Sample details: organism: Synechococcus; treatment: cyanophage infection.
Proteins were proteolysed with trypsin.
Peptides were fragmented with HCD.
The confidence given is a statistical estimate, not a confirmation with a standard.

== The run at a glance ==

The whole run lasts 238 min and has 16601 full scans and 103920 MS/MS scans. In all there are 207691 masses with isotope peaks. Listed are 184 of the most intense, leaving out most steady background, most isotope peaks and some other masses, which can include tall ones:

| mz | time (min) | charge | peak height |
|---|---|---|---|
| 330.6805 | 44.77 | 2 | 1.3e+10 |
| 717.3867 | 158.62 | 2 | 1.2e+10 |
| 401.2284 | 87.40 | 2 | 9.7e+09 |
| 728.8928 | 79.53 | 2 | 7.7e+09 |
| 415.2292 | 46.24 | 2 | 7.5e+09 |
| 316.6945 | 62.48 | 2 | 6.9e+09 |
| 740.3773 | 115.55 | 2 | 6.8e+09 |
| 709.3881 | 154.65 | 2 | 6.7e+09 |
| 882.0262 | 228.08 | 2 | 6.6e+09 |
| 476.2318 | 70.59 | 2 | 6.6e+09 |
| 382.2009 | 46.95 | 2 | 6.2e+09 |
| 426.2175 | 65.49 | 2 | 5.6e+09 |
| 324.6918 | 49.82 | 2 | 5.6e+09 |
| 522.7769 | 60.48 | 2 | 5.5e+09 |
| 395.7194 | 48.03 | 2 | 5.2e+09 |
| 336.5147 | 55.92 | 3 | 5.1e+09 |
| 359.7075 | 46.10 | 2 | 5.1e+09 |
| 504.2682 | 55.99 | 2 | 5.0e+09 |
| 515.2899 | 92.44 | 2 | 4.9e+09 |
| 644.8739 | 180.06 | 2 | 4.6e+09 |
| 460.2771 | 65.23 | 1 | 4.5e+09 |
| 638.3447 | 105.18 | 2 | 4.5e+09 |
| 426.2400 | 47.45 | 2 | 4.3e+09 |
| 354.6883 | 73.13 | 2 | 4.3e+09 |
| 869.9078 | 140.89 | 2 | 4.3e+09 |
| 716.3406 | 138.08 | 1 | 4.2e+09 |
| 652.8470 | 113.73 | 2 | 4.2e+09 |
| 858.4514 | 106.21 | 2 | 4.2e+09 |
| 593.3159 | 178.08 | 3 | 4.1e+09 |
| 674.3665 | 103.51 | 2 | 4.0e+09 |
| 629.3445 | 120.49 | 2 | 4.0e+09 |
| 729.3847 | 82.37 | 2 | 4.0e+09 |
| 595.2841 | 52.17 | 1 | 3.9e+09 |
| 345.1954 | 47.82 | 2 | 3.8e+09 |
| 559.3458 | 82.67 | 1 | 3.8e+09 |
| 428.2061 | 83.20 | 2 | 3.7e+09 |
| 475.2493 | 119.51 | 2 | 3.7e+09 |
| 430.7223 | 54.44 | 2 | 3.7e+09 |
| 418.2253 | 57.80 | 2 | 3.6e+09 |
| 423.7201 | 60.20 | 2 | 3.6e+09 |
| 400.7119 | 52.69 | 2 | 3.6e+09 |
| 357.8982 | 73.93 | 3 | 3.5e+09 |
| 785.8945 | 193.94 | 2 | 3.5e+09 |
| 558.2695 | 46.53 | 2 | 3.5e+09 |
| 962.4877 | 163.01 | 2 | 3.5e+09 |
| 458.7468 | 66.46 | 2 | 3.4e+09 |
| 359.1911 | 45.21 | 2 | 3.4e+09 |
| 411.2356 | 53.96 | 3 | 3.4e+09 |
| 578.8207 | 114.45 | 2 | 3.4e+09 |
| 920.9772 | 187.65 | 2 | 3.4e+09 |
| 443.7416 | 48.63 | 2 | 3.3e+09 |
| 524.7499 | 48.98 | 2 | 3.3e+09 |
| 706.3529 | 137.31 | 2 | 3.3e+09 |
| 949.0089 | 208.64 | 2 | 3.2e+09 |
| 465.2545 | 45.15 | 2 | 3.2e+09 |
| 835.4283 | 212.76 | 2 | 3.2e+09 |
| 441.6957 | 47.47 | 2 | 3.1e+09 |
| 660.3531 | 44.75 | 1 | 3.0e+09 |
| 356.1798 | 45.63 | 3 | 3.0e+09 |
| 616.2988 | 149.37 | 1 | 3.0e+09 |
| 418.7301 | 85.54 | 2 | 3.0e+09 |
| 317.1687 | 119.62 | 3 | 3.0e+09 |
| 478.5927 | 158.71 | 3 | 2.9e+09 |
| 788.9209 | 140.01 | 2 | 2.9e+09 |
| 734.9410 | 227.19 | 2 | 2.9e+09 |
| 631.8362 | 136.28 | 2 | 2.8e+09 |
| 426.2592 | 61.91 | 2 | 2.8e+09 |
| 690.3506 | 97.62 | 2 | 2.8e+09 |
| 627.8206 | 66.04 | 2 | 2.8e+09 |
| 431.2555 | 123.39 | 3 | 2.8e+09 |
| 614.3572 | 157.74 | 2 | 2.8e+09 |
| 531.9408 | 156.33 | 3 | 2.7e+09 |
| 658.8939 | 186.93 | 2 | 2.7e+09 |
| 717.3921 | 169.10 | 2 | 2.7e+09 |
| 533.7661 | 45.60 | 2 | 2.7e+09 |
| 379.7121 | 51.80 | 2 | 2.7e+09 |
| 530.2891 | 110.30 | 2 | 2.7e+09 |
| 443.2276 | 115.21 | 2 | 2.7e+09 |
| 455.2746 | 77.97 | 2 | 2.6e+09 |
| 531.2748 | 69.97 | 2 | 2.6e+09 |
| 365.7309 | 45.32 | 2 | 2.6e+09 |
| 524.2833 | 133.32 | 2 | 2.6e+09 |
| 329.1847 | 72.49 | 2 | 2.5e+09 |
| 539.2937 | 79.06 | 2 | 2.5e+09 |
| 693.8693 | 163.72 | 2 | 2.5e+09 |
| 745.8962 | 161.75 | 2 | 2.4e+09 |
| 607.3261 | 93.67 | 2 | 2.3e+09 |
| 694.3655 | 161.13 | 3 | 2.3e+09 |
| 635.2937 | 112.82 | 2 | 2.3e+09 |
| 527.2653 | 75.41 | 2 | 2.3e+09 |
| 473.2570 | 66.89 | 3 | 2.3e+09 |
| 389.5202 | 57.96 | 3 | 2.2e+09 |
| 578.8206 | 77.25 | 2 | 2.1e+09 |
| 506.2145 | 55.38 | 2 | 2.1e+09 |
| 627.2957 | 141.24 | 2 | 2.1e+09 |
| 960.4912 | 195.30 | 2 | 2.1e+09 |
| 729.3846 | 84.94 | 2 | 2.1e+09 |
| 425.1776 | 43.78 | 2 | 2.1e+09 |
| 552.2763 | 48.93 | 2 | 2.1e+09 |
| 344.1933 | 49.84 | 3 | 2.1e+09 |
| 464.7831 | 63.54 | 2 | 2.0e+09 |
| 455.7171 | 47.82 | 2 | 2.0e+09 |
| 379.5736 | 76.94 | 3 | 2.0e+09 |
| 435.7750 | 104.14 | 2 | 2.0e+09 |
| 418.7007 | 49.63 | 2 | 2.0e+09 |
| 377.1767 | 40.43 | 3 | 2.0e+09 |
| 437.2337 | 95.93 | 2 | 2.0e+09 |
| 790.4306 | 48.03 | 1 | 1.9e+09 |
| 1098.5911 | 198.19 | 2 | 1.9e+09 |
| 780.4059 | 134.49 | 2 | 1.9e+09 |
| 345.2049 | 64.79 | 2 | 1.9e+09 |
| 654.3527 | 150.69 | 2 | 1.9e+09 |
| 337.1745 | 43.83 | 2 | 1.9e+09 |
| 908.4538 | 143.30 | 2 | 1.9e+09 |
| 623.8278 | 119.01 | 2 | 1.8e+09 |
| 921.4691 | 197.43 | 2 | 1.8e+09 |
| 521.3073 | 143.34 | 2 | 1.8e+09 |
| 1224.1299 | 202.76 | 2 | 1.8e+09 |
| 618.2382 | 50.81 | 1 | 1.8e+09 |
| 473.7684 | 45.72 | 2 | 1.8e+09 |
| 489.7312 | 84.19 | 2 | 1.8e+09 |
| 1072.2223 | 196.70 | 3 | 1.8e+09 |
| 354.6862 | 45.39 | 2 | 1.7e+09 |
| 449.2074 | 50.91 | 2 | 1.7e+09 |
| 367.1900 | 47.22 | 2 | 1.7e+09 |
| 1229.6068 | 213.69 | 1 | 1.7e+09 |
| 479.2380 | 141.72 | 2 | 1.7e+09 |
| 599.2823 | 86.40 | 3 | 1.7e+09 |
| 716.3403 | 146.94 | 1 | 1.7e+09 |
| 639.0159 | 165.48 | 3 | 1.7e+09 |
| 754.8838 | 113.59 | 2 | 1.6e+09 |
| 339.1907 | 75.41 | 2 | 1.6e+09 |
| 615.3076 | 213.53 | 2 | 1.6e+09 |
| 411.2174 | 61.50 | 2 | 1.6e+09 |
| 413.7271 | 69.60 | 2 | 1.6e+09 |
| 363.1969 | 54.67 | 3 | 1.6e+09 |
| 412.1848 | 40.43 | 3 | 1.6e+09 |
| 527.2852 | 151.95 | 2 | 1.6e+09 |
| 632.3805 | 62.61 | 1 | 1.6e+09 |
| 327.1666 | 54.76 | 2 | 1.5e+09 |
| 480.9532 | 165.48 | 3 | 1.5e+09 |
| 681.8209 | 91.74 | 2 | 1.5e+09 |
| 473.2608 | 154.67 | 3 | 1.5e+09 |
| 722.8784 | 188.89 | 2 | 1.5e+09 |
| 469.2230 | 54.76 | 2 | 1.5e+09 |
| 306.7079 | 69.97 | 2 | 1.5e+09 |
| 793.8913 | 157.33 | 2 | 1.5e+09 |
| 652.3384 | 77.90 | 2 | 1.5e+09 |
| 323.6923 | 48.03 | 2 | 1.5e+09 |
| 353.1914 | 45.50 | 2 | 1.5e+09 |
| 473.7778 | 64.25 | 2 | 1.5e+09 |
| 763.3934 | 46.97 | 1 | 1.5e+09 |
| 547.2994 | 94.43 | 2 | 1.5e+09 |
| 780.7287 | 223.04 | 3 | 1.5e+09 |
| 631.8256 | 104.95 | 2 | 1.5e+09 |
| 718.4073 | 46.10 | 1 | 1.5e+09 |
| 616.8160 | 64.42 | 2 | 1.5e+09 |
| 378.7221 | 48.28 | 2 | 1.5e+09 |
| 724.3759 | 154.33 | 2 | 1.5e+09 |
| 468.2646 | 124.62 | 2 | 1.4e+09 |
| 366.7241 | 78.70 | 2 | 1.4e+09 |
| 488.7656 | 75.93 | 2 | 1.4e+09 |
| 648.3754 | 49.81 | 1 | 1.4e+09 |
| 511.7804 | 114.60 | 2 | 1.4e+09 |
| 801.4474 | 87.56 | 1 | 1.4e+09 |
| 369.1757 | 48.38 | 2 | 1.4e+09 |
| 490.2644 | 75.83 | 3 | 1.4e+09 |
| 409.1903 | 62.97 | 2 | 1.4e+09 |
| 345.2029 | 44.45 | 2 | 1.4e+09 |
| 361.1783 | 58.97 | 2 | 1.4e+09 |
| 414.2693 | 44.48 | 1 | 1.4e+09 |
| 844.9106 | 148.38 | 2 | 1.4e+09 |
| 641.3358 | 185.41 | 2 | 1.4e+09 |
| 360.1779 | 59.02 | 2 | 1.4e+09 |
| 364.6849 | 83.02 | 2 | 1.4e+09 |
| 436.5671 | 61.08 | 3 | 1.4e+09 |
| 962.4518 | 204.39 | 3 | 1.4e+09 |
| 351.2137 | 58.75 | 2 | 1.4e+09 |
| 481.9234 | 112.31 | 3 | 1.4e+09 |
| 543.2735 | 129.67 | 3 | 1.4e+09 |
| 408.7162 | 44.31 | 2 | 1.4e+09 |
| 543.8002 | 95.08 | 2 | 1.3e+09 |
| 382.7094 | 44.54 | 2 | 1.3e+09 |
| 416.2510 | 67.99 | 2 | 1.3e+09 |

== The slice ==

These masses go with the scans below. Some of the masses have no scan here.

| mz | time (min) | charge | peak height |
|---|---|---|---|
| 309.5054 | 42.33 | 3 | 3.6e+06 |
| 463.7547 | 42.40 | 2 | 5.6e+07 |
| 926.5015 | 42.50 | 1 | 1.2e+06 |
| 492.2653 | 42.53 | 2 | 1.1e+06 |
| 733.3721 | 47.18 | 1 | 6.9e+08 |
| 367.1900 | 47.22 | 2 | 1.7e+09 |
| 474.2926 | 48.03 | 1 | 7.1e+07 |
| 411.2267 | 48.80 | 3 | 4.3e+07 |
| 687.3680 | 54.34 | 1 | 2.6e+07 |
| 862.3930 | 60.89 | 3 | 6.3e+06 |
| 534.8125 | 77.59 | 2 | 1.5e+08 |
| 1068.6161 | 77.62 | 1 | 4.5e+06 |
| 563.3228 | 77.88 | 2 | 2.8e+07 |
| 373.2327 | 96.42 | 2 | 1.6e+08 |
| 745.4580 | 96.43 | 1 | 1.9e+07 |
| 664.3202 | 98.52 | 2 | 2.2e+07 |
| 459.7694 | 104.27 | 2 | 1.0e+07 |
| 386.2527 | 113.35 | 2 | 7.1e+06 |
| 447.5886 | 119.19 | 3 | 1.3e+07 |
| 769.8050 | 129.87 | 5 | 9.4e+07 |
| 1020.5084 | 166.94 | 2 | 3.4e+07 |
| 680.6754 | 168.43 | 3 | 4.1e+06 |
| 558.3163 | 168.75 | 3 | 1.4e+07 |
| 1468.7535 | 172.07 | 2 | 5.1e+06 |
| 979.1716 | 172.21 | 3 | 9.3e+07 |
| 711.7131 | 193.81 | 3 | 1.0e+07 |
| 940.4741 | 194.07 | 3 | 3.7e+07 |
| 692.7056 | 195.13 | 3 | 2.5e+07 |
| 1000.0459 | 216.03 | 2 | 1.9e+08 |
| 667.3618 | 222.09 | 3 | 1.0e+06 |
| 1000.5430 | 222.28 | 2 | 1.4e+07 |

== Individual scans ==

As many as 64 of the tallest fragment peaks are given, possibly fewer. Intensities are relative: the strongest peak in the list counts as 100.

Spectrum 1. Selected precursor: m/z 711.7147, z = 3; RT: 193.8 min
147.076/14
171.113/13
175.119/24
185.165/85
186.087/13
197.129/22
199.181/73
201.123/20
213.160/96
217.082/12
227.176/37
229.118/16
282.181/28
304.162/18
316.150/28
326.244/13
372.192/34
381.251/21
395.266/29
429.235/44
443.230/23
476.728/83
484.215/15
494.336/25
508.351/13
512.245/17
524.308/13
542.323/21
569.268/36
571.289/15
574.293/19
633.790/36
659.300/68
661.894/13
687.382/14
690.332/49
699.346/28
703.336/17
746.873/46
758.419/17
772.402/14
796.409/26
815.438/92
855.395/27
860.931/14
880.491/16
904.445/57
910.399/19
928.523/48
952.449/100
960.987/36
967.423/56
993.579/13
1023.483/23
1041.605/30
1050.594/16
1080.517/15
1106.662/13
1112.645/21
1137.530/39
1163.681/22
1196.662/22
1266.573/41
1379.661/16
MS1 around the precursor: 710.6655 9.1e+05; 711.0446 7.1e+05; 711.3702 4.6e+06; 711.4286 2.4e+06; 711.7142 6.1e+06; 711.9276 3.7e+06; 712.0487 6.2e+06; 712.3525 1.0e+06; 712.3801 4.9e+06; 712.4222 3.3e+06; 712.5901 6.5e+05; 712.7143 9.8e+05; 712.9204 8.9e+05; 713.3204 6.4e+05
Explained peaks:
213.160 → b2
185.165 → a2
199.181 → internal-LI-CO
659.300 → y5
904.445 → y16^2+
967.423 → y8
690.332 → y12^2+
746.873 → y13^2+
429.235 → internal-ISEV
1266.573 → y11
1137.530 → y10
227.176 → internal-LI
569.268 → y10^2+
633.790 → y11^2+
960.987 → y17^2+
395.266 → b4-H2O
316.150 → internal-SEV
796.409 → y14^2+
175.119 → y1
542.323 → b5
201.123 → internal-IS
910.399 → y7
304.162 → y2
1379.661 → y12
229.118 → internal-EV
1080.517 → y9
484.215 → y8^2+
860.931 → y15^2+
326.244 → b3
524.308 → b5-H2O
171.113 → internal-GI
217.082 → internal-SE
Proposed peptides:
#1 VLISEVLIEGIGGH(+57.02)PEEER 75%

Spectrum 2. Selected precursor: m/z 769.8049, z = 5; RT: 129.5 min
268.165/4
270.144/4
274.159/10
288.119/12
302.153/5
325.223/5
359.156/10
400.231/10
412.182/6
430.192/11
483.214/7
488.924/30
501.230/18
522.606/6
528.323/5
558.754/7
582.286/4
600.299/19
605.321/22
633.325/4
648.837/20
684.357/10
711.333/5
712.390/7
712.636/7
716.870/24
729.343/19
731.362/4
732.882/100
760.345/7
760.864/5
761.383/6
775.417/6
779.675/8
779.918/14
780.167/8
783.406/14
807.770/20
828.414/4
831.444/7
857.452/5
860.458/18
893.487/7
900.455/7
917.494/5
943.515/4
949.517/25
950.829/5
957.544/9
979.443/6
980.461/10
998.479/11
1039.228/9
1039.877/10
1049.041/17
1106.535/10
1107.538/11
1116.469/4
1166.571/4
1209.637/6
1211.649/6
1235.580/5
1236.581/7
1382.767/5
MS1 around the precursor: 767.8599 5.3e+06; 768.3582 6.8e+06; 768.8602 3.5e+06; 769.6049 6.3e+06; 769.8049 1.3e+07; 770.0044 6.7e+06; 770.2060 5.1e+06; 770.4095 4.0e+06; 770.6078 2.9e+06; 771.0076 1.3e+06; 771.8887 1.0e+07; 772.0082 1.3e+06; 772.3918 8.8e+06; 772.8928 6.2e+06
Explained peaks: -
Proposed peptides: unidentified
Part of the spectrum fits: TDAAAAVEPTAPAVSAPVKPTVSFTPASPSSSSHVKPQR (5+), giving b3 288.119, b4 359.156, y3 400.231, b5 430.192, b6 501.230, y4 528.323, b7 600.299, b8 729.343, b11 998.479, b13 1166.571, y11 1209.637

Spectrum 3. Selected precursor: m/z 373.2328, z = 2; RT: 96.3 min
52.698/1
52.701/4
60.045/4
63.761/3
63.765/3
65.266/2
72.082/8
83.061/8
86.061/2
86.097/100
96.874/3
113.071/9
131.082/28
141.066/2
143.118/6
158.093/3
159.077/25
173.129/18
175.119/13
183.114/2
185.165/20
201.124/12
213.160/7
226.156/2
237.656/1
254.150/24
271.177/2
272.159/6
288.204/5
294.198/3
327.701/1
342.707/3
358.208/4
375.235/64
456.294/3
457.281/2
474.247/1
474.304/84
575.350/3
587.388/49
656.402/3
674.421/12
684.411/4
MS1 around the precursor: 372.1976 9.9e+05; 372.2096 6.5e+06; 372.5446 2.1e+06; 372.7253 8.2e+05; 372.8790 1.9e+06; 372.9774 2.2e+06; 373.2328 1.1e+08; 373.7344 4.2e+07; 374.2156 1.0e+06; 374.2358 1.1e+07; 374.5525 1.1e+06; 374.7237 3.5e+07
Explained peaks:
86.097 → Imm-L/I
474.304 → y4
375.235 → y3
587.388 → y5
131.082 → a2
159.077 → b2
254.150 → b3-H2O
185.165 → internal-LV-CO
173.129 → internal-SL-CO
175.119 → y1
201.124 → internal-SL
674.421 → y6
72.082 → Imm-V
213.160 → internal-LV
272.159 → b3
288.204 → y2
60.045 → Imm-S
358.208 → y3-NH3
456.294 → y4-H2O
294.198 → y5^2+
158.093 → y1-NH3
271.177 → y2-NH3
141.066 → b2-H2O
457.281 → y4-NH3
183.114 → internal-SL-H2O
237.656 → y4^2+
Proposed peptides:
#1 ASLVSLR 99%

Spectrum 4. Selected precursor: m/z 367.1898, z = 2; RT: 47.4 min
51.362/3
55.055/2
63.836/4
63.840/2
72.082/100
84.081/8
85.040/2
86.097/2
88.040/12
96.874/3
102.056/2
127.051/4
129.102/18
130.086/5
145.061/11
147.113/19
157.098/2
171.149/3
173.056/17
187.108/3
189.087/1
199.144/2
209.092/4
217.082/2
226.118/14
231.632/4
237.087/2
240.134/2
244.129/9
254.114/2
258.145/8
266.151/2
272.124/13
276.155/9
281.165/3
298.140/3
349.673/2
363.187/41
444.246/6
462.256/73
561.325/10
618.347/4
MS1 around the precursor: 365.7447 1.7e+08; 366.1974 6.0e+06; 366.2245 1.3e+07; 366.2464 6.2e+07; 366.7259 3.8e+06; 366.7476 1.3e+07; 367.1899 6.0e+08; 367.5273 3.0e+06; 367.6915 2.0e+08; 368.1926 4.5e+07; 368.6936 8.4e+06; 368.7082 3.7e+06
Explained peaks:
72.082 → Imm-V
462.256 → y4
363.187 → y3
147.113 → y1
129.102 → y1-H2O
173.056 → b2
272.124 → b3
88.040 → a1
145.061 → a2
561.325 → y5
276.155 → y2
244.129 → a3
84.081 → Imm-K-NH3
258.145 → y2-H2O
444.246 → y4-H2O
130.086 → y1-NH3
618.347 → y6
231.632 → y4^2+
171.149 → internal-VV-CO
281.165 → y5^2+
187.108 → internal-VS
157.098 → internal-GV
199.144 → internal-VV
217.082 → internal-SE
254.114 → b3-H2O
102.056 → Imm-E
189.087 → internal-SE-CO
Proposed peptides:
#1 DGVVSEK 99%

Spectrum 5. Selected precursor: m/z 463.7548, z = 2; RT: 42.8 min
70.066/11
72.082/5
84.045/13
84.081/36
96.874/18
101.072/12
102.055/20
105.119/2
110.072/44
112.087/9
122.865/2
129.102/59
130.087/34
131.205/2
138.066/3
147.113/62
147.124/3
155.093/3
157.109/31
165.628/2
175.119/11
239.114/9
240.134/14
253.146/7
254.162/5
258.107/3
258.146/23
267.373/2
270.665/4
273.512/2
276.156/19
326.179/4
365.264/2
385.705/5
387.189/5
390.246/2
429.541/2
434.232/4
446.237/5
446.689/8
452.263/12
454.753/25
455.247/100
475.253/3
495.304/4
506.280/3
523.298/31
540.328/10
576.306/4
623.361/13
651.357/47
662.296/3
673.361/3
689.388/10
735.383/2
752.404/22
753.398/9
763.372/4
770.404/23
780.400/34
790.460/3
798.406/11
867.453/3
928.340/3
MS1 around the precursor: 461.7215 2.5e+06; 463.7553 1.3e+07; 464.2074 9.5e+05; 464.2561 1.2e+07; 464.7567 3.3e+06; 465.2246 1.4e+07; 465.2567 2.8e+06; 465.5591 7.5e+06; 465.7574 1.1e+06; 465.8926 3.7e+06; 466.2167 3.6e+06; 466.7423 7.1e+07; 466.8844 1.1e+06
Explained peaks:
455.247 → prec-NH3^2+
147.113 → y1
129.102 → y1-H2O
651.357 → b6
84.081 → Imm-K-NH3
780.400 → b7
130.087 → y1-NH3
523.298 → b5
454.753 → prec-H2O^2+
258.146 → y2-H2O
770.404 → y7
752.404 → y7-H2O
102.055 → Imm-E
276.156 → y2
84.045 → Imm-E-H2O
623.361 → a6
452.263 → b4
101.072 → Imm-Q
70.066 → Imm-P
112.087 → Imm-R-NH3
253.146 → b5-H2O^2+
385.705 → y7^2+
254.162 → b2
387.189 → y3-NH3
326.179 → b6^2+
495.304 → a5
763.372 → b7-NH3
576.306 → y5
506.280 → b5-NH3
475.253 → y4
673.361 → y6
258.107 → internal-QE
Proposed peptides:
#1 RPPTAQEK 99%

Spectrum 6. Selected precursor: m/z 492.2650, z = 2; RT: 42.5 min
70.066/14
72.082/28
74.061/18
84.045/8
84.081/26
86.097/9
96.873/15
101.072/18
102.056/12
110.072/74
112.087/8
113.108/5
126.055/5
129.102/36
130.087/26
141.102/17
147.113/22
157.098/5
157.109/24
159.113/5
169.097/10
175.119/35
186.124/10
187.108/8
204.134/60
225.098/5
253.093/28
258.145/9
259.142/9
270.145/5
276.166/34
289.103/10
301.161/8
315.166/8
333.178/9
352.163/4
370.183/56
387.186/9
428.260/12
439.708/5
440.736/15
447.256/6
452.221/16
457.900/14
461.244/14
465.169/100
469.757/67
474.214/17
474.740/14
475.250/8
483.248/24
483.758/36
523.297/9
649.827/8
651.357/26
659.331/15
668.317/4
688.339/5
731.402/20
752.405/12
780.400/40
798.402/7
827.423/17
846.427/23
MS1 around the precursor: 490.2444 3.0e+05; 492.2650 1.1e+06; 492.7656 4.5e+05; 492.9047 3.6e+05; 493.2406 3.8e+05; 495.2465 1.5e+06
Explained peaks:
204.134 → y1
780.400 → b7
483.758 → prec-NH3^2+
651.357 → b6
74.061 → Imm-T
101.072 → Imm-Q
827.423 → y7
461.244 → y3
70.066 → Imm-P
102.056 → Imm-E
752.405 → a7
186.124 → y1-H2O
523.297 → b5
333.178 → y2
315.166 → y2-H2O
84.045 → Imm-E-H2O
187.108 → y1-NH3
112.087 → Imm-R-NH3
Proposed peptides:
#1 RPPTAQEK(+57.02) 40%

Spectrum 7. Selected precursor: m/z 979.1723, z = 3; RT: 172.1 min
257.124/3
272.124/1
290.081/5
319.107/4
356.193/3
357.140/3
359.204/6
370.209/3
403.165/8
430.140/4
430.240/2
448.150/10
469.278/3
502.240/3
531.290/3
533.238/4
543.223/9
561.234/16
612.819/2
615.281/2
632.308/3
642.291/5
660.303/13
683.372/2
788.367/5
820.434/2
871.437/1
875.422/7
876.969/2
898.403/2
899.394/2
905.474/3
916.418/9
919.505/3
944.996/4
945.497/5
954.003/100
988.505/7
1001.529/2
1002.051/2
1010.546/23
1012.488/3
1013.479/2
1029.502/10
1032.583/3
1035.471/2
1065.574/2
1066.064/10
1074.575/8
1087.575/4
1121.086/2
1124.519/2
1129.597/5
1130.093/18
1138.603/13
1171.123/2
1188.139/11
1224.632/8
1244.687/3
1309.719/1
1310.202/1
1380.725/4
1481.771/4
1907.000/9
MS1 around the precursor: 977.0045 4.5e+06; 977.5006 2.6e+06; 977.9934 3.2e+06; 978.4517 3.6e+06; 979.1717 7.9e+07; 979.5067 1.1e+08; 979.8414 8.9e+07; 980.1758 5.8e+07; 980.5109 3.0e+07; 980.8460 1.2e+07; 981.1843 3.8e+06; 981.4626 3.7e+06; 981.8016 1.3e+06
Explained peaks:
954.003 → y19^2+
1010.546 → y20^2+
561.234 → b5
660.303 → b6
1188.139 → y23^2+
1029.502 → b9
448.150 → b4
916.418 → b8
1907.000 → y19
543.223 → b5-H2O
1224.632 → y11
403.165 → internal-C(+57.02)EL
988.505 → y9
875.422 → y8
359.204 → y3
945.497 → y19-NH3^2+
642.291 → b6-H2O
290.081 → internal-C(+57.02)E
788.367 → b7
533.238 → a5
944.996 → y19-H2O^2+
430.140 → b4-H2O
1380.725 → y13
1087.575 → y10
319.107 → b3
1481.771 → y14
257.124 → internal-QQ
356.193 → internal-VQQ
905.474 → y18^2+
1244.687 → y24^2+
370.209 → internal-QQI
531.290 → y5
632.308 → a6
469.278 → internal-LVQQ
899.394 → b8-NH3
430.240 → y4
876.969 → y17^2+
612.819 → y11^2+
898.403 → b8-H2O
Proposed peptides:
#1 SAC(+57.02)ELVQQIPGGTLTGVHVISQETAPSR 99%

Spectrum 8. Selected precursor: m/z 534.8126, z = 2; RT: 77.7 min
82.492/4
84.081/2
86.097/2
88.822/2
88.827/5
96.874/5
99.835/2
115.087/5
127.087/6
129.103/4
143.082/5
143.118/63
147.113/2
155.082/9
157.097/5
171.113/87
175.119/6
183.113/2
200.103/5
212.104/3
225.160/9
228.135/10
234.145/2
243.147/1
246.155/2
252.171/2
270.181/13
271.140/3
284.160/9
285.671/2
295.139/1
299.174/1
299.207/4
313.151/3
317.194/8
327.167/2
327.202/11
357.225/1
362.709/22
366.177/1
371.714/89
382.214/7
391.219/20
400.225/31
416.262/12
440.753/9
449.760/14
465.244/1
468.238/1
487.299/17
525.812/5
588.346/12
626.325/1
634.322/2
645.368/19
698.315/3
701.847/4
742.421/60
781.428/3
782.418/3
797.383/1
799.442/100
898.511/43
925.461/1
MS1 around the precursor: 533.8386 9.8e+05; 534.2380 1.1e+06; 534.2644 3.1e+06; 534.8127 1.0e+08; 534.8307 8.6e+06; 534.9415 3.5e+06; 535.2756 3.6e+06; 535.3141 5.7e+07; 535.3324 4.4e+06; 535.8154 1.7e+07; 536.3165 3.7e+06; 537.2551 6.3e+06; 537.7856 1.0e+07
Explained peaks:
799.442 → y9
371.714 → y8^2+
171.113 → b2
143.118 → a2
742.421 → y8
898.511 → y10
400.225 → y9^2+
362.709 → y8-H2O^2+
391.219 → y9-H2O^2+
645.368 → y7
487.299 → y5
449.760 → y10^2+
270.181 → b3
416.262 → y4
588.346 → y6
327.202 → b4
155.082 → internal-GP
440.753 → y10-H2O^2+
317.194 → y3
127.087 → internal-GP-CO
175.119 → y1
525.812 → prec-H2O^2+
157.097 → internal-VG
299.207 → a4
129.103 → internal-VG-CO
313.151 → internal-GPGT
781.428 → y9-H2O
212.104 → internal-GPG
782.418 → y9-NH3
285.671 → y6-H2O^2+
252.171 → b3-H2O
327.167 → internal-PGTA
246.155 → y2
Proposed peptides:
#1 AVVGPGTAVAAR 99%
Likely also present: AAGAVAM(+15.99)FGEK (2+), giving b2 143.082, y1 147.113, b3 200.103, b4 271.140, y6 698.315, y7 797.383

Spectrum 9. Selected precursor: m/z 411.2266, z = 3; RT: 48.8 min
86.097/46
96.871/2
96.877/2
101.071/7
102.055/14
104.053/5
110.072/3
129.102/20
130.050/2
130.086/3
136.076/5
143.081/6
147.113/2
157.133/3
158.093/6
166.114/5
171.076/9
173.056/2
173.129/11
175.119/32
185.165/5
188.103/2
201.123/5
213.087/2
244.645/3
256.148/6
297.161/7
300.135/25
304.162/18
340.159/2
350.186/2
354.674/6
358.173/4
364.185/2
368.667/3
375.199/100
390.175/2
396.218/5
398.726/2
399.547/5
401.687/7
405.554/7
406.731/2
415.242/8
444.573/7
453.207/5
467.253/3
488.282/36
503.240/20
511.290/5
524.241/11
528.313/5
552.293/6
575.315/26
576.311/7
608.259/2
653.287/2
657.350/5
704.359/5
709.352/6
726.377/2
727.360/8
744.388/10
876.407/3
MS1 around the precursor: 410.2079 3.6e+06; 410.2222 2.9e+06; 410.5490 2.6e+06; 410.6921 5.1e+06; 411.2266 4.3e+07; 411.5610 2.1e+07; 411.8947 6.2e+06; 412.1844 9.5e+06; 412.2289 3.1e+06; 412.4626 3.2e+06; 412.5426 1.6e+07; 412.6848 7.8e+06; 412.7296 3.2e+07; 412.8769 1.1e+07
Explained peaks:
375.199 → y3
86.097 → Imm-L/I
488.282 → y4
175.119 → y1
575.315 → y5
129.102 → b2^2+
304.162 → y2
102.055 → Imm-E
173.129 → internal-SL-CO
744.388 → b7
727.360 → b7-NH3
405.554 → prec-NH3^3+
401.687 → y7-NH3^2+
552.293 → y10^2+
256.148 → b5-NH3^2+
158.093 → y1-NH3
511.290 → b5-NH3
704.359 → y6
201.123 → internal-SL
528.313 → b5
358.173 → y3-NH3
244.645 → y4^2+
876.407 → y8
726.377 → b7-H2O
173.056 → internal-GD
188.103 → y3^2+
364.185 → b7-NH3^2+
Proposed peptides:
#1 KKVGDESLAER 99%

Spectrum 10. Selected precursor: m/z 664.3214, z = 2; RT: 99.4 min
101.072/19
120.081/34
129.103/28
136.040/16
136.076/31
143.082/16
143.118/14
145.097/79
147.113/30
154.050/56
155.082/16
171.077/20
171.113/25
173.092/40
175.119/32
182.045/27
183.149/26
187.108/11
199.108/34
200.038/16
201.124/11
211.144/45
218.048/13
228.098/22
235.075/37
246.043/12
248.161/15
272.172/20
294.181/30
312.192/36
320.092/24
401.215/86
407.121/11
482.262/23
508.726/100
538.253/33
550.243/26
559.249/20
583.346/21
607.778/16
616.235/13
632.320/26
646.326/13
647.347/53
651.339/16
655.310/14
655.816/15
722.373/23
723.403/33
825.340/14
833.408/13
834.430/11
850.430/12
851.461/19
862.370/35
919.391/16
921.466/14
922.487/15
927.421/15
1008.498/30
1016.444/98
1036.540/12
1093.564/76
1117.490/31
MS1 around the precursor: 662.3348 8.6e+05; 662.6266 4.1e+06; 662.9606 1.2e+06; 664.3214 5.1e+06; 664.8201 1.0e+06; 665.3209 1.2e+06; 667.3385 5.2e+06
Explained peaks:
1093.564 → y12
235.075 → b2
120.081 → Imm-F
723.403 → y7
147.113 → y1
129.103 → y1-H2O
632.320 → prec-CH4SO^2+
482.262 → y4
228.098 → b3-CH4SO
171.077 → b2-CH4SO
851.461 → y8
101.072 → Imm-Q
248.161 → y2
655.816 → prec-H2O^2+ isotope
655.310 → prec-H2O^2+
1036.540 → y11
834.430 → y8-NH3
Proposed peptides:
#1 SM(+15.99)GGGAQGALSFTK 99%

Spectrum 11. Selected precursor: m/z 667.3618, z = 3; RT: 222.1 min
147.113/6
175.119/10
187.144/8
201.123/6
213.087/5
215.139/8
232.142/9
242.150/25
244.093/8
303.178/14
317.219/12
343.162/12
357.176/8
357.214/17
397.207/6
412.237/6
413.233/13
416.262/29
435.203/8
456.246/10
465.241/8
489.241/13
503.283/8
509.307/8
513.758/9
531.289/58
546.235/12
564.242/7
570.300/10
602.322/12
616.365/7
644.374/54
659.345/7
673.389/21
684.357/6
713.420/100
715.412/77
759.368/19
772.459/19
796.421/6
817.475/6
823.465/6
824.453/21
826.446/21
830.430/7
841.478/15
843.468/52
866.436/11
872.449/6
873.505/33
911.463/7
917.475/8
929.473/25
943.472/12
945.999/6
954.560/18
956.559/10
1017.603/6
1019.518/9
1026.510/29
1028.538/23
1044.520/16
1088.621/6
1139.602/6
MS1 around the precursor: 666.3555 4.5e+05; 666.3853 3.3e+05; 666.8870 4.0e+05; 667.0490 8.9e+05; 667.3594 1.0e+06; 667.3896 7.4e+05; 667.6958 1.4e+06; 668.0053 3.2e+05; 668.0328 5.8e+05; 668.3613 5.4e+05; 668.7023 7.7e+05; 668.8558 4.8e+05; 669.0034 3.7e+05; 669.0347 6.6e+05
Explained peaks:
715.412 → y7
531.289 → y5
644.374 → y6
843.468 → y8
416.262 → y4
1026.510 → b10-H2O
242.150 → internal-QI
826.446 → y8-NH3
1044.520 → b10
303.178 → y3
413.233 → y8-H2O^2+
343.162 → b3
943.472 → b9
956.559 → y9
175.119 → y1
456.246 → b4
232.142 → y2
187.144 → internal-LT-CO
215.139 → internal-LT
357.176 → internal-N(+0.98)QI
244.093 → internal-N(+0.98)Q
201.123 → internal-SL
796.421 → b8-H2O
1139.602 → b11-H2O
Proposed peptides:
#1 VN(+0.98)QIGSLTETLQAIDLAGR 90%
#2 VNQ(+0.98)IGSLTETLQAIDLAGR 5%
The fragments leave the site open.

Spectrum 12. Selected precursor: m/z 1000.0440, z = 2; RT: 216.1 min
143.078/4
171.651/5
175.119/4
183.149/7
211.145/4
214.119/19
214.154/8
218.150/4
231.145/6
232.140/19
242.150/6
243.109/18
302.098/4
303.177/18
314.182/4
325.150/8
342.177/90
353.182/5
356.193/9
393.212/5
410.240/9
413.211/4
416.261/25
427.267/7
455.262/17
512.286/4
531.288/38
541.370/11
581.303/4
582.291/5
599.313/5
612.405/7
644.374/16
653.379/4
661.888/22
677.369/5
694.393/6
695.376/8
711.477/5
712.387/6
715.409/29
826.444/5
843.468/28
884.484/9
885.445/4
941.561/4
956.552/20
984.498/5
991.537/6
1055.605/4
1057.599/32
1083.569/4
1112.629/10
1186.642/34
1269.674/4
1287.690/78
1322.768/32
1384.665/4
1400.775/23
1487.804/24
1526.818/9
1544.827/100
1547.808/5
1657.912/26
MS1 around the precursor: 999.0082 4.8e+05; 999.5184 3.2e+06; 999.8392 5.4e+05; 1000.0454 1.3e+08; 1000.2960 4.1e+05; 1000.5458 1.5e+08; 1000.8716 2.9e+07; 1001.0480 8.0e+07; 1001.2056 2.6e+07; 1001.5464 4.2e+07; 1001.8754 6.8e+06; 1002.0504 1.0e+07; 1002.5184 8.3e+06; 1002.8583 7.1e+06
Relative to scan 11, this peptide measures about 0.99 Da lighter. Shared peaks include that scan's y2, y3, y4, y5, y6, y7, y8 and y9. Moved by the same mass: scan 11's b3 to 342.177, b4 to 455.262.
Explained peaks:
1544.827 → y15
342.177 → b3
1287.690 → y12
531.288 → y5
1186.642 → y11
1057.599 → y10
715.409 → y7
843.468 → y8
1657.912 → y16
416.261 → y4
1487.804 → y14
1400.775 → y13
956.552 → y9
214.119 → b2
232.140 → y2
243.109 → internal-NQ
303.177 → y3
455.262 → b4
644.374 → y6
1526.818 → y15-H2O
884.484 → y17-H2O^2+
356.193 → internal-NQI
214.154 → internal-QI-CO
325.150 → b3-NH3
695.376 → b7-NH3
427.267 → a4
694.393 → b7-H2O
991.537 → prec-NH3^2+
242.150 → internal-QI
826.444 → y8-NH3
582.291 → b6-NH3
599.313 → b6
581.303 → b6-H2O
413.211 → internal-NQIG
1269.674 → y12-H2O
314.182 → a3
512.286 → b5
175.119 → y1
Proposed peptides:
#1 VNQIGSLTETLQAIDLAGR 99%

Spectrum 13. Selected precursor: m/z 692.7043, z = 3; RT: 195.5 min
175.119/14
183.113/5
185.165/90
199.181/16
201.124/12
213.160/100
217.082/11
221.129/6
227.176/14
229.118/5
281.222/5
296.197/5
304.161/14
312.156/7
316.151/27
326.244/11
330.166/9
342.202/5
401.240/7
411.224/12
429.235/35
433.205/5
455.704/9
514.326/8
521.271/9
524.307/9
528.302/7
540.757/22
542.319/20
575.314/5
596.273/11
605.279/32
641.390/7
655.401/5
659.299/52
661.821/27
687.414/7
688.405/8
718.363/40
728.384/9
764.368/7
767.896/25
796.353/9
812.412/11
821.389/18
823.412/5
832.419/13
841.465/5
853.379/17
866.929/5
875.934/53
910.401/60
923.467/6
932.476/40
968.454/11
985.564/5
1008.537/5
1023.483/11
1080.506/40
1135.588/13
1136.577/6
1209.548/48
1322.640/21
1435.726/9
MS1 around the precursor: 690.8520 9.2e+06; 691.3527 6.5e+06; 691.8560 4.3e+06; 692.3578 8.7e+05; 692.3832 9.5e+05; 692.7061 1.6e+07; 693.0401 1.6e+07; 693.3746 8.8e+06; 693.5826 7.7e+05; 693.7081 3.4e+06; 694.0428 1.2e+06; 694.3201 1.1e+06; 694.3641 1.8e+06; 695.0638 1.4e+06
Explained peaks:
213.160 → b2
185.165 → a2
910.401 → y8
875.934 → y16^2+
659.299 → y5
1209.548 → y11
1080.506 → y10
718.363 → y13^2+
932.476 → y17^2+
429.235 → internal-ISEV
605.279 → y11^2+
661.821 → y12^2+
316.151 → internal-SEV
767.896 → y14^2+
540.757 → y10^2+
1322.640 → y12
542.319 → b5
853.379 → y7
199.181 → internal-LI-CO
175.119 → y1
304.161 → y2
227.176 → internal-LI
832.419 → y15^2+
201.124 → internal-IS
1023.483 → y9
596.273 → y11-H2O^2+
217.082 → internal-SE
326.244 → b3
330.166 → internal-ISE
796.353 → y6
1435.726 → y13
455.704 → y8^2+
524.307 → b5-H2O
514.326 → a5
312.156 → internal-ISE-H2O
641.390 → b6
923.467 → y17-H2O^2+
342.202 → internal-EVL
433.205 → y3
183.113 → internal-IS-H2O
866.929 → y16-H2O^2+
229.118 → internal-EV
823.412 → y15-H2O^2+
Proposed peptides:
#1 VLISEVLIEGIGGHPEEER 99%

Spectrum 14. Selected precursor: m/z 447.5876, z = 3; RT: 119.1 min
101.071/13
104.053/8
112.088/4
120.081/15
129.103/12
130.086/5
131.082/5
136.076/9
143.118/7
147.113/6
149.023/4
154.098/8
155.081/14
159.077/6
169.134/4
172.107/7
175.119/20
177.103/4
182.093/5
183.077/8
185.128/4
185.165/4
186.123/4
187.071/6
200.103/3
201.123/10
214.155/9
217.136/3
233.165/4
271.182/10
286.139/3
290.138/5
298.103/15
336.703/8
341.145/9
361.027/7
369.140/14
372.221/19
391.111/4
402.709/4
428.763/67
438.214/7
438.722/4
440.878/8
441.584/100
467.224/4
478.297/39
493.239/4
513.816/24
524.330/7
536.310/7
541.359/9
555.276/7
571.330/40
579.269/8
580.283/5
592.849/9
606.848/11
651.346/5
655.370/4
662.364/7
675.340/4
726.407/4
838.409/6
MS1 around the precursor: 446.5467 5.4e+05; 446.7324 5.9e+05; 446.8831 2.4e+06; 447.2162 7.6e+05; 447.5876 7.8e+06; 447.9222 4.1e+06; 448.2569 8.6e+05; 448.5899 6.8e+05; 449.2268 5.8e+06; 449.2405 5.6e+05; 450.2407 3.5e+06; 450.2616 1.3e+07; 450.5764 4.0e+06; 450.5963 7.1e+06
Explained peaks:
441.584 → prec-H2O^3+
428.763 → y7^2+
571.330 → y10^2+
478.297 → y8^2+
513.816 → y9^2+
175.119 → y1
372.221 → y6^2+
298.103 → b3-NH3
369.140 → b4-NH3
101.071 → a1
606.848 → y11^2+
271.182 → y4^2+
541.359 → y4
183.077 → b2-NH3
336.703 → y5^2+
104.053 → Imm-M
172.107 → a2
524.330 → y4-NH3
187.071 → internal-AD
159.077 → internal-AD-CO
651.346 → b7-H2O
182.093 → b2-H2O
112.088 → Imm-R-NH3
185.128 → internal-LA
726.407 → y6-NH3
655.370 → y5-NH3
467.224 → b5-H2O
286.139 → internal-DAV
200.103 → b2
Proposed peptides:
#1 QADAVLAMPLRR 99%

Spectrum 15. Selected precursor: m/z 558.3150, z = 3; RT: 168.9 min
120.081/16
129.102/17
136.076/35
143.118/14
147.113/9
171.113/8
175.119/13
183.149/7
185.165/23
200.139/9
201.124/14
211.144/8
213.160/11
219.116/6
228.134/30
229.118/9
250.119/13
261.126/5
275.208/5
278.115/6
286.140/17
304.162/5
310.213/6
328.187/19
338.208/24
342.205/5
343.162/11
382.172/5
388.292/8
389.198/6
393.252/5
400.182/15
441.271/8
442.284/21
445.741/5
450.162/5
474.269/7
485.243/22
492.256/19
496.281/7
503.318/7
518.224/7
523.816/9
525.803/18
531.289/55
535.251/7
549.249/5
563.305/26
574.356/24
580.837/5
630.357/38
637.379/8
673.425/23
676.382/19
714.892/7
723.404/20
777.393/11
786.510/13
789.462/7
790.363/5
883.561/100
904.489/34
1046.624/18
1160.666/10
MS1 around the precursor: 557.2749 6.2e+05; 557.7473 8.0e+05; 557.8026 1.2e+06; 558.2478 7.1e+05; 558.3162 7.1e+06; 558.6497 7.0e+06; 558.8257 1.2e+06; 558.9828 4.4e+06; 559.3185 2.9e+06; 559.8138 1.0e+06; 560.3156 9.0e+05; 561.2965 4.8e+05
Explained peaks:
883.561 → y8
136.076 → Imm-Y
228.134 → b3
574.356 → y5
185.165 → internal-LV-CO
673.425 → y6
442.284 → y8^2+
723.404 → y13^2+
1046.624 → y9
129.102 → y1-H2O
286.140 → internal-LGD
400.182 → b5
143.118 → internal-GL-CO
201.124 → internal-DI-CO
786.510 → y7
250.119 → internal-NY-CO
213.160 → internal-LV
343.162 → internal-DIN
1160.666 → y10
229.118 → internal-DI
200.139 → a3
523.816 → y9^2+
147.113 → y1
388.292 → y3
211.144 → internal-PL
171.113 → internal-GL
637.379 → y11^2+
183.149 → internal-PL-CO
503.318 → y4
714.892 → y13-NH3^2+
278.115 → internal-NY
310.213 → internal-PLV
275.208 → y2
382.172 → b5-H2O
580.837 → y10^2+
Proposed peptides:
#1 GGLGDINYPLVADLKK 99%

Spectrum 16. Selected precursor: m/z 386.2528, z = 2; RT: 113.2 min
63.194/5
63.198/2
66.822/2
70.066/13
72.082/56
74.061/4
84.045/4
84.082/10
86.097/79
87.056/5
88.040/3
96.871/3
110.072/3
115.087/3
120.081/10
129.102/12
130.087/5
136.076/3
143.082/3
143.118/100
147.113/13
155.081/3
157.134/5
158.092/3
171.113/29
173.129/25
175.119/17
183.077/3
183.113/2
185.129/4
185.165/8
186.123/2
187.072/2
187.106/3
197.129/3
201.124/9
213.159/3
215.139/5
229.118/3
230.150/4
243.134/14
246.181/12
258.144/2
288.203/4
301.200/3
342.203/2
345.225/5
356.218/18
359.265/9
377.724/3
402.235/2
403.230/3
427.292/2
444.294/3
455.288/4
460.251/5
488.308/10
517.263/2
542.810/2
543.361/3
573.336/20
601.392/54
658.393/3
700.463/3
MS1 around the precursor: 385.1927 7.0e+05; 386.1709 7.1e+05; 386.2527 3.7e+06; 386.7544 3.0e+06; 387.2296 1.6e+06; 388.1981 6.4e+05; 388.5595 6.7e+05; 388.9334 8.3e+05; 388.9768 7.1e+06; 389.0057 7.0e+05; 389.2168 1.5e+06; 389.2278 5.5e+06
Explained peaks:
143.118 → a2
86.097 → Imm-L/I
72.082 → Imm-V
601.392 → y5
171.113 → b2
356.218 → internal-LEL
243.134 → internal-LE
147.113 → y1
129.102 → y1-H2O
246.181 → y2
488.308 → y4
84.082 → Imm-K-NH3
359.265 → y3
185.165 → internal-VL-CO
215.139 → internal-LE-CO
130.087 → y1-NH3
84.045 → Imm-E-H2O
455.288 → internal-VLEL
213.159 → internal-VL
700.463 → y6
301.200 → y5^2+
342.203 → internal-VLE
Proposed peptides:
#1 AVLELVK 99%

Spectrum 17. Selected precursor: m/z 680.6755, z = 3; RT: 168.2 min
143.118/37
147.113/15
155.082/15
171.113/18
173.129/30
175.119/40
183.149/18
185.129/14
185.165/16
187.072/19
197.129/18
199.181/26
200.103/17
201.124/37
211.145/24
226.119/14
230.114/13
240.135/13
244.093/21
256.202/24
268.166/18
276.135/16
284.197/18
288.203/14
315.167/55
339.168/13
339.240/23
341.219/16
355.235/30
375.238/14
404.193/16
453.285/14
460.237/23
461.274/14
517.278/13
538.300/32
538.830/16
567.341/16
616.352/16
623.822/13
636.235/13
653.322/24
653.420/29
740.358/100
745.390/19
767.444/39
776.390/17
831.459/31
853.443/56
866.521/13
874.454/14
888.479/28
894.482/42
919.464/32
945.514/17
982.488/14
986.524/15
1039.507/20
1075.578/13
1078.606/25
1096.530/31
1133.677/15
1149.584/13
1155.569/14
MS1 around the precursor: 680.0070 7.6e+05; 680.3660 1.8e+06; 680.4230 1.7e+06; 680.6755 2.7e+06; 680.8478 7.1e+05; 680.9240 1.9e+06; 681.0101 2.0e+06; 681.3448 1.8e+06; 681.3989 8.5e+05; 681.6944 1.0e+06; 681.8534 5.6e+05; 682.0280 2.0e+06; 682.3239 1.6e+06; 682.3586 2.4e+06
Explained peaks:
740.358 → y6
853.443 → y7
175.119 → y1
538.300 → y4
1096.530 → y10
653.322 → y5
244.093 → internal-GGE
1039.507 → y9
745.390 → b6
200.103 → internal-AGA
616.352 → b5
276.135 → b2
404.193 → b3
341.219 → internal-QLV
982.488 → y8
375.238 → y3
288.203 → y2
517.278 → b4
Proposed peptides:
#1 FQQLVEAGAGGELSDYSLR 99%

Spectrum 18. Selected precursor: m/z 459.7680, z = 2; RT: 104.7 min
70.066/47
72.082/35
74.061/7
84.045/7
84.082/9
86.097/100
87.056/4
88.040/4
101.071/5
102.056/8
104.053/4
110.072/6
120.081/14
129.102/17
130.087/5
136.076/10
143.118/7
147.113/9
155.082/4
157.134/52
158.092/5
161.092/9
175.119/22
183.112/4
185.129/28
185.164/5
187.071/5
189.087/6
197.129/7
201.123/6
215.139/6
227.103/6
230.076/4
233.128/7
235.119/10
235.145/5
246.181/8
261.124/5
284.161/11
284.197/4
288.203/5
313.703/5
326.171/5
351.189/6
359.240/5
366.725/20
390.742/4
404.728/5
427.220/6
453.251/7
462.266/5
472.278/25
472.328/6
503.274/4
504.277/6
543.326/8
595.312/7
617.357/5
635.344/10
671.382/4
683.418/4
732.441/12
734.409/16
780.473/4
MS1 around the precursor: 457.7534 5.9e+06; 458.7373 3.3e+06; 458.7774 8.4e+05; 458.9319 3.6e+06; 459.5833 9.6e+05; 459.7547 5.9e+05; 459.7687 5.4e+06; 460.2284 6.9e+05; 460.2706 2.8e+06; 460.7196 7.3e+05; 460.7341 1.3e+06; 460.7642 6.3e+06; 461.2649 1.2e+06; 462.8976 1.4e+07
Explained peaks:
86.097 → Imm-L/I
157.134 → a2
70.066 → Imm-P
72.082 → Imm-V
185.129 → b2
472.278 → y4
129.102 → y1-H2O
734.409 → y6
635.344 → y5
136.076 → Imm-Y
147.113 → y1
84.082 → Imm-K-NH3
102.056 → Imm-E
246.181 → y2
233.128 → internal-YP-CO
84.045 → Imm-E-H2O
227.103 → internal-PE
261.124 → internal-YP
326.171 → internal-PEV
130.087 → y1-NH3
284.197 → b3
Proposed peptides:
#1 ALVYPEVK 98%

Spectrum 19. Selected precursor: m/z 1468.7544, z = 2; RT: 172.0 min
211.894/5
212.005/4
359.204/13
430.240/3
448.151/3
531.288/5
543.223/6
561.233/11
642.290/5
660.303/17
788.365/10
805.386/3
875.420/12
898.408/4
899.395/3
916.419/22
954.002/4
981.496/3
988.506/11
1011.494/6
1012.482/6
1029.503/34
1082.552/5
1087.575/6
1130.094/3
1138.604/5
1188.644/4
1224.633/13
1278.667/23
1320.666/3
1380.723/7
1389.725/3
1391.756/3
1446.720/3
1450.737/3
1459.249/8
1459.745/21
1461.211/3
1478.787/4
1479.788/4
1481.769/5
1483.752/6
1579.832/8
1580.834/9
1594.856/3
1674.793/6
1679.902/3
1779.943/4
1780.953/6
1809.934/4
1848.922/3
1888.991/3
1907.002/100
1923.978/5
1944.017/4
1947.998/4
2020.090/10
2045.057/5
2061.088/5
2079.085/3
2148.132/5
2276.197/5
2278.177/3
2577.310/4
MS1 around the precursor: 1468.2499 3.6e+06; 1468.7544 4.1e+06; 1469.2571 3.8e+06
Explained peaks:
1907.002 → y19
1029.503 → b9
916.419 → b8
1459.745 → prec-NH3^2+
660.303 → b6
359.204 → y3
1224.633 → y11
875.420 → y8
561.233 → b5
988.506 → y9
2020.090 → y20
788.365 → b7
1459.249 → prec-H2O^2+
1380.723 → y13
1011.494 → b9-H2O
1012.482 → b9-NH3
1087.575 → y10
543.223 → b5-H2O
642.290 → b6-H2O
2148.132 → b21
2061.088 → b20
1481.769 → y14
531.288 → y5
1947.998 → b19
954.002 → y19^2+
1809.934 → y18
898.408 → b8-H2O
2577.310 → b25
430.240 → y4
899.395 → b8-NH3
448.151 → b4
1888.991 → y19-H2O
1848.922 → b18
1594.856 → y15
Proposed peptides:
#1 SAC(+57.02)ELVQQIPGGTLTGVHVISQETAPSR isolated at M+1 99%

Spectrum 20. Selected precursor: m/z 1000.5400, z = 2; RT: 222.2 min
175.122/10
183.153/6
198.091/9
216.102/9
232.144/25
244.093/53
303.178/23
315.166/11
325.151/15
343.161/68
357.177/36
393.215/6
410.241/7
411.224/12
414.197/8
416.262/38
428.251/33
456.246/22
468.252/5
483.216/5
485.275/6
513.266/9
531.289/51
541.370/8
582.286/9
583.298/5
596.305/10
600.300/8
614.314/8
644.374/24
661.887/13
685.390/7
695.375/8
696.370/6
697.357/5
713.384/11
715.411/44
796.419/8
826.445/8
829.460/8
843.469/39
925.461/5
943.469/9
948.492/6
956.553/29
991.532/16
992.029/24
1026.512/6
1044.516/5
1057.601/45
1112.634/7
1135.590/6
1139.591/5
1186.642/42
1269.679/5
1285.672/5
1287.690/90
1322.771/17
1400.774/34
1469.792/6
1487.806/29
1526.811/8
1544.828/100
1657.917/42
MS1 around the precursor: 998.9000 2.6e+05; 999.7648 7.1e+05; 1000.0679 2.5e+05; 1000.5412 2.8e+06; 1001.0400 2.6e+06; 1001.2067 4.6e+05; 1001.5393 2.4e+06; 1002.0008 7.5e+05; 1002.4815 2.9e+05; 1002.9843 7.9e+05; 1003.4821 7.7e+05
The same neutral mass as scan 11, in a different charge state and at about the same time. Shared peaks include scan 11's y2, y3, y4, y5, y6, y7, y8 and y9.
Explained peaks:
1544.828 → y15
1287.690 → y12
343.161 → b3
244.093 → internal-N(+0.98)Q
531.289 → y5
1057.601 → y10
715.411 → y7
1657.917 → y16
1186.642 → y11
843.469 → y8
416.262 → y4
357.177 → internal-N(+0.98)QI
1400.774 → y13
428.251 → a4
1487.806 → y14
956.553 → y9
232.144 → y2
992.029 → prec-NH3^2+
644.374 → y6
303.178 → y3
456.246 → b4
991.532 → prec-H2O^2+
325.151 → b3-H2O
713.384 → b7
315.166 → a3
582.286 → b6-H2O
513.266 → b5
943.469 → b9
600.300 → b6
695.375 → b7-H2O
826.445 → y8-NH3
829.460 → y16^2+
796.419 → b8-H2O
1526.811 → y15-H2O
414.197 → internal-N(+0.98)QIG
685.390 → a7
1026.512 → b10-H2O
1469.792 → b14
485.275 → a5
1269.679 → y12-H2O
1044.516 → b10
1285.672 → b12
925.461 → b9-H2O
1139.591 → b11-H2O
Proposed peptides:
#1 VN(+0.98)QIGSLTETLQAIDLAGR 95%

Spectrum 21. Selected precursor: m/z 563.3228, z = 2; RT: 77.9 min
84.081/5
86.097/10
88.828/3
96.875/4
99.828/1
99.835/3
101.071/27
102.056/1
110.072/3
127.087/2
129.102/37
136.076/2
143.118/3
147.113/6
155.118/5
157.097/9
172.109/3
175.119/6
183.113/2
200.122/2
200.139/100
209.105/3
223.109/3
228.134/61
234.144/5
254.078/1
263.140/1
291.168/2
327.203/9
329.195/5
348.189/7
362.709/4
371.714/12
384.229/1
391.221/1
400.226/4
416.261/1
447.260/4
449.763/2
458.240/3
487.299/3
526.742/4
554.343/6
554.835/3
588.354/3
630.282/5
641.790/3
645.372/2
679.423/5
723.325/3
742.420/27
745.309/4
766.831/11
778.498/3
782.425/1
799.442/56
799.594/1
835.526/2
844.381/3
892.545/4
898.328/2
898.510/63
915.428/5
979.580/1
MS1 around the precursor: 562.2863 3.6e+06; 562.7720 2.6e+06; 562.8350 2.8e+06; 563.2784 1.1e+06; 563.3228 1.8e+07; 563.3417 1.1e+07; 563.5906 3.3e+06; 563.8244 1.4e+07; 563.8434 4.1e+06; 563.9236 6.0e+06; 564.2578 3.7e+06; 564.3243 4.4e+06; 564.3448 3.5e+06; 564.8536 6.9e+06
Relative to scan 8, this peptide measures about 57.02 Da heavier. The peaks in common include scan 8's y6, y7, y8, y8^2+, y9, y9^2+, y10 and y10^2+. Shifted by that mass: scan 8's b2 to 228.134, b3 to 327.203, b4 to 384.229.
Explained peaks:
200.139 → a2
898.510 → y10
228.134 → b2
799.442 → y9
129.102 → internal-VG-CO
742.420 → y8
101.071 → a1
371.714 → y8^2+
327.203 → b3
157.097 → internal-VG
175.119 → y1
400.226 → y9^2+
362.709 → y8-H2O^2+
588.354 → y6
487.299 → y5
449.763 → y10^2+
645.372 → y7
782.425 → y9-NH3
416.261 → y4
391.221 → y9-H2O^2+
979.580 → y11-H2O
384.229 → b4
Proposed peptides:
#1 (+57.02)-AVVGPGTAVAAR 65%

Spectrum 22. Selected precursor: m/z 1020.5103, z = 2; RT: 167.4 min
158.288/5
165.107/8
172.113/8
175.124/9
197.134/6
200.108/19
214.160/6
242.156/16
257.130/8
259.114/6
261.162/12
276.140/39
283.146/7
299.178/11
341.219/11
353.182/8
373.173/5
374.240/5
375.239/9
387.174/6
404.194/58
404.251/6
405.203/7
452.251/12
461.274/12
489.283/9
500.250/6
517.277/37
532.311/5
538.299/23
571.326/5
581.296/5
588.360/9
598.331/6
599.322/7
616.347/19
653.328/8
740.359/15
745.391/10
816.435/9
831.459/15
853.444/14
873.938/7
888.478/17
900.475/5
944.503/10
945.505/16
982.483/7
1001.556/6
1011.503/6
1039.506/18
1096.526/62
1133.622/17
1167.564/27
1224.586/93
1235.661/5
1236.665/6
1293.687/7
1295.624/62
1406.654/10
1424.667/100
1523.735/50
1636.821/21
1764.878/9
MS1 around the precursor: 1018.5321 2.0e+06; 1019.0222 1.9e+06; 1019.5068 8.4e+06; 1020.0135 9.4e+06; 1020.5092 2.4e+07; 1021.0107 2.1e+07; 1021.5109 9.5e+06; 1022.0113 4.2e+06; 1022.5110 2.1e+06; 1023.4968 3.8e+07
Same neutral mass as scan 17, in a different charge state. Recurring here: that scan's y3, y4, y5, y6, y7, y8, y9 and y10.
Explained peaks:
1424.667 → y14
1224.586 → y12
1295.624 → y13
1096.526 → y10
404.194 → b3
1523.735 → y15
517.277 → b4
1167.564 → y11
538.299 → y4
1636.821 → y16
616.347 → b5
1039.506 → y9
740.359 → y6
853.444 → y7
341.219 → internal-QLV
745.391 → b6
1406.654 → y14-H2O
375.239 → y3
489.283 → a4
1764.878 → y17
653.328 → y5
873.938 → y17-H2O^2+
599.322 → b5-NH3
982.483 → y8
598.331 → b5-H2O
1011.503 → prec-H2O^2+
500.250 → b4-NH3
Proposed peptides:
#1 FQQLVEAGAGGELSDYSLR 99%

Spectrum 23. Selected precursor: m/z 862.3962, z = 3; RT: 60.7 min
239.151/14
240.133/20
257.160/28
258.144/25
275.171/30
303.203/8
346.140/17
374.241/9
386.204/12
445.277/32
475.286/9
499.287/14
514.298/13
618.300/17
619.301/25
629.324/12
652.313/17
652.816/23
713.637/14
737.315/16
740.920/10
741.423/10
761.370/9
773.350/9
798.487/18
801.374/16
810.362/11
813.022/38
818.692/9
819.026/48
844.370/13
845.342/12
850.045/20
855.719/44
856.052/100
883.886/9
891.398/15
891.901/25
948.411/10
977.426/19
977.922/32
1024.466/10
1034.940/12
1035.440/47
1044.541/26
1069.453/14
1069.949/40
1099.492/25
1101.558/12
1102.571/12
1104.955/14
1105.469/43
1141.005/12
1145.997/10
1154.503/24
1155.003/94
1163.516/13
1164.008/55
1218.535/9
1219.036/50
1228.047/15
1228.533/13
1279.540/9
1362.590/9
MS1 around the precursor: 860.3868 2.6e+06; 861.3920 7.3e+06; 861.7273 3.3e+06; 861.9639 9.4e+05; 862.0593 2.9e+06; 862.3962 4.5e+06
Explained peaks: -
Proposed peptides: no peptide assigned

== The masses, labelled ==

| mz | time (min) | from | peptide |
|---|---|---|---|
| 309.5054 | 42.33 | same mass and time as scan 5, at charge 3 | RPPTAQEK |
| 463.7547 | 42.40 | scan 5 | RPPTAQEK |
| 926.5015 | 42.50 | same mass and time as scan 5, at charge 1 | RPPTAQEK |
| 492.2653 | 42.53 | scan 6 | RPPTAQEK(+57.02) (only a guess) |
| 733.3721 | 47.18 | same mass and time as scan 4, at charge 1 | DGVVSEK |
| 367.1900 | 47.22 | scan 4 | DGVVSEK |
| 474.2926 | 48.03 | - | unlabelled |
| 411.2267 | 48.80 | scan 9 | KKVGDESLAER |
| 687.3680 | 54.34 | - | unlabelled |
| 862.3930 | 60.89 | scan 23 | unlabelled |
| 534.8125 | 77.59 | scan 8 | AVVGPGTAVAAR |
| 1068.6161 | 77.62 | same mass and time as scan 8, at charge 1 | AVVGPGTAVAAR |
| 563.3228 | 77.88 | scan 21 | (+57.02)-AVVGPGTAVAAR (uncertain) |
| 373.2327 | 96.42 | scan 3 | ASLVSLR |
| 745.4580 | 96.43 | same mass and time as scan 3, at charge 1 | ASLVSLR |
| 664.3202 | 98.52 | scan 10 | SM(+15.99)GGGAQGALSFTK |
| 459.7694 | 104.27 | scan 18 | ALVYPEVK |
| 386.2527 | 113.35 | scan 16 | AVLELVK |
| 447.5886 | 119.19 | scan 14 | QADAVLAMPLRR |
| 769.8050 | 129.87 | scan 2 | unlabelled |
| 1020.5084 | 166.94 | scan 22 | FQQLVEAGAGGELSDYSLR |
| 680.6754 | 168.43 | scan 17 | FQQLVEAGAGGELSDYSLR |
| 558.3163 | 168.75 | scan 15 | GGLGDINYPLVADLKK |
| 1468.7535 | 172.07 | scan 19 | SAC(+57.02)ELVQQIPGGTLTGVHVISQETAPSR isolated at M+1 |
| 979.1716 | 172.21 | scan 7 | SAC(+57.02)ELVQQIPGGTLTGVHVISQETAPSR |
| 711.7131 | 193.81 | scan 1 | VLISEVLIEGIGGH(+57.02)PEEER (uncertain) |
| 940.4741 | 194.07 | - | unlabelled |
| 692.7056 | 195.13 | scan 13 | VLISEVLIEGIGGHPEEER |
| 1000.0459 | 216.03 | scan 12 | VNQIGSLTETLQAIDLAGR |
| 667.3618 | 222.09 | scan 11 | VN(+0.98)QIGSLTETLQAIDLAGR (site uncertain) |
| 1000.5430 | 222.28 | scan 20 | VN(+0.98)QIGSLTETLQAIDLAGR |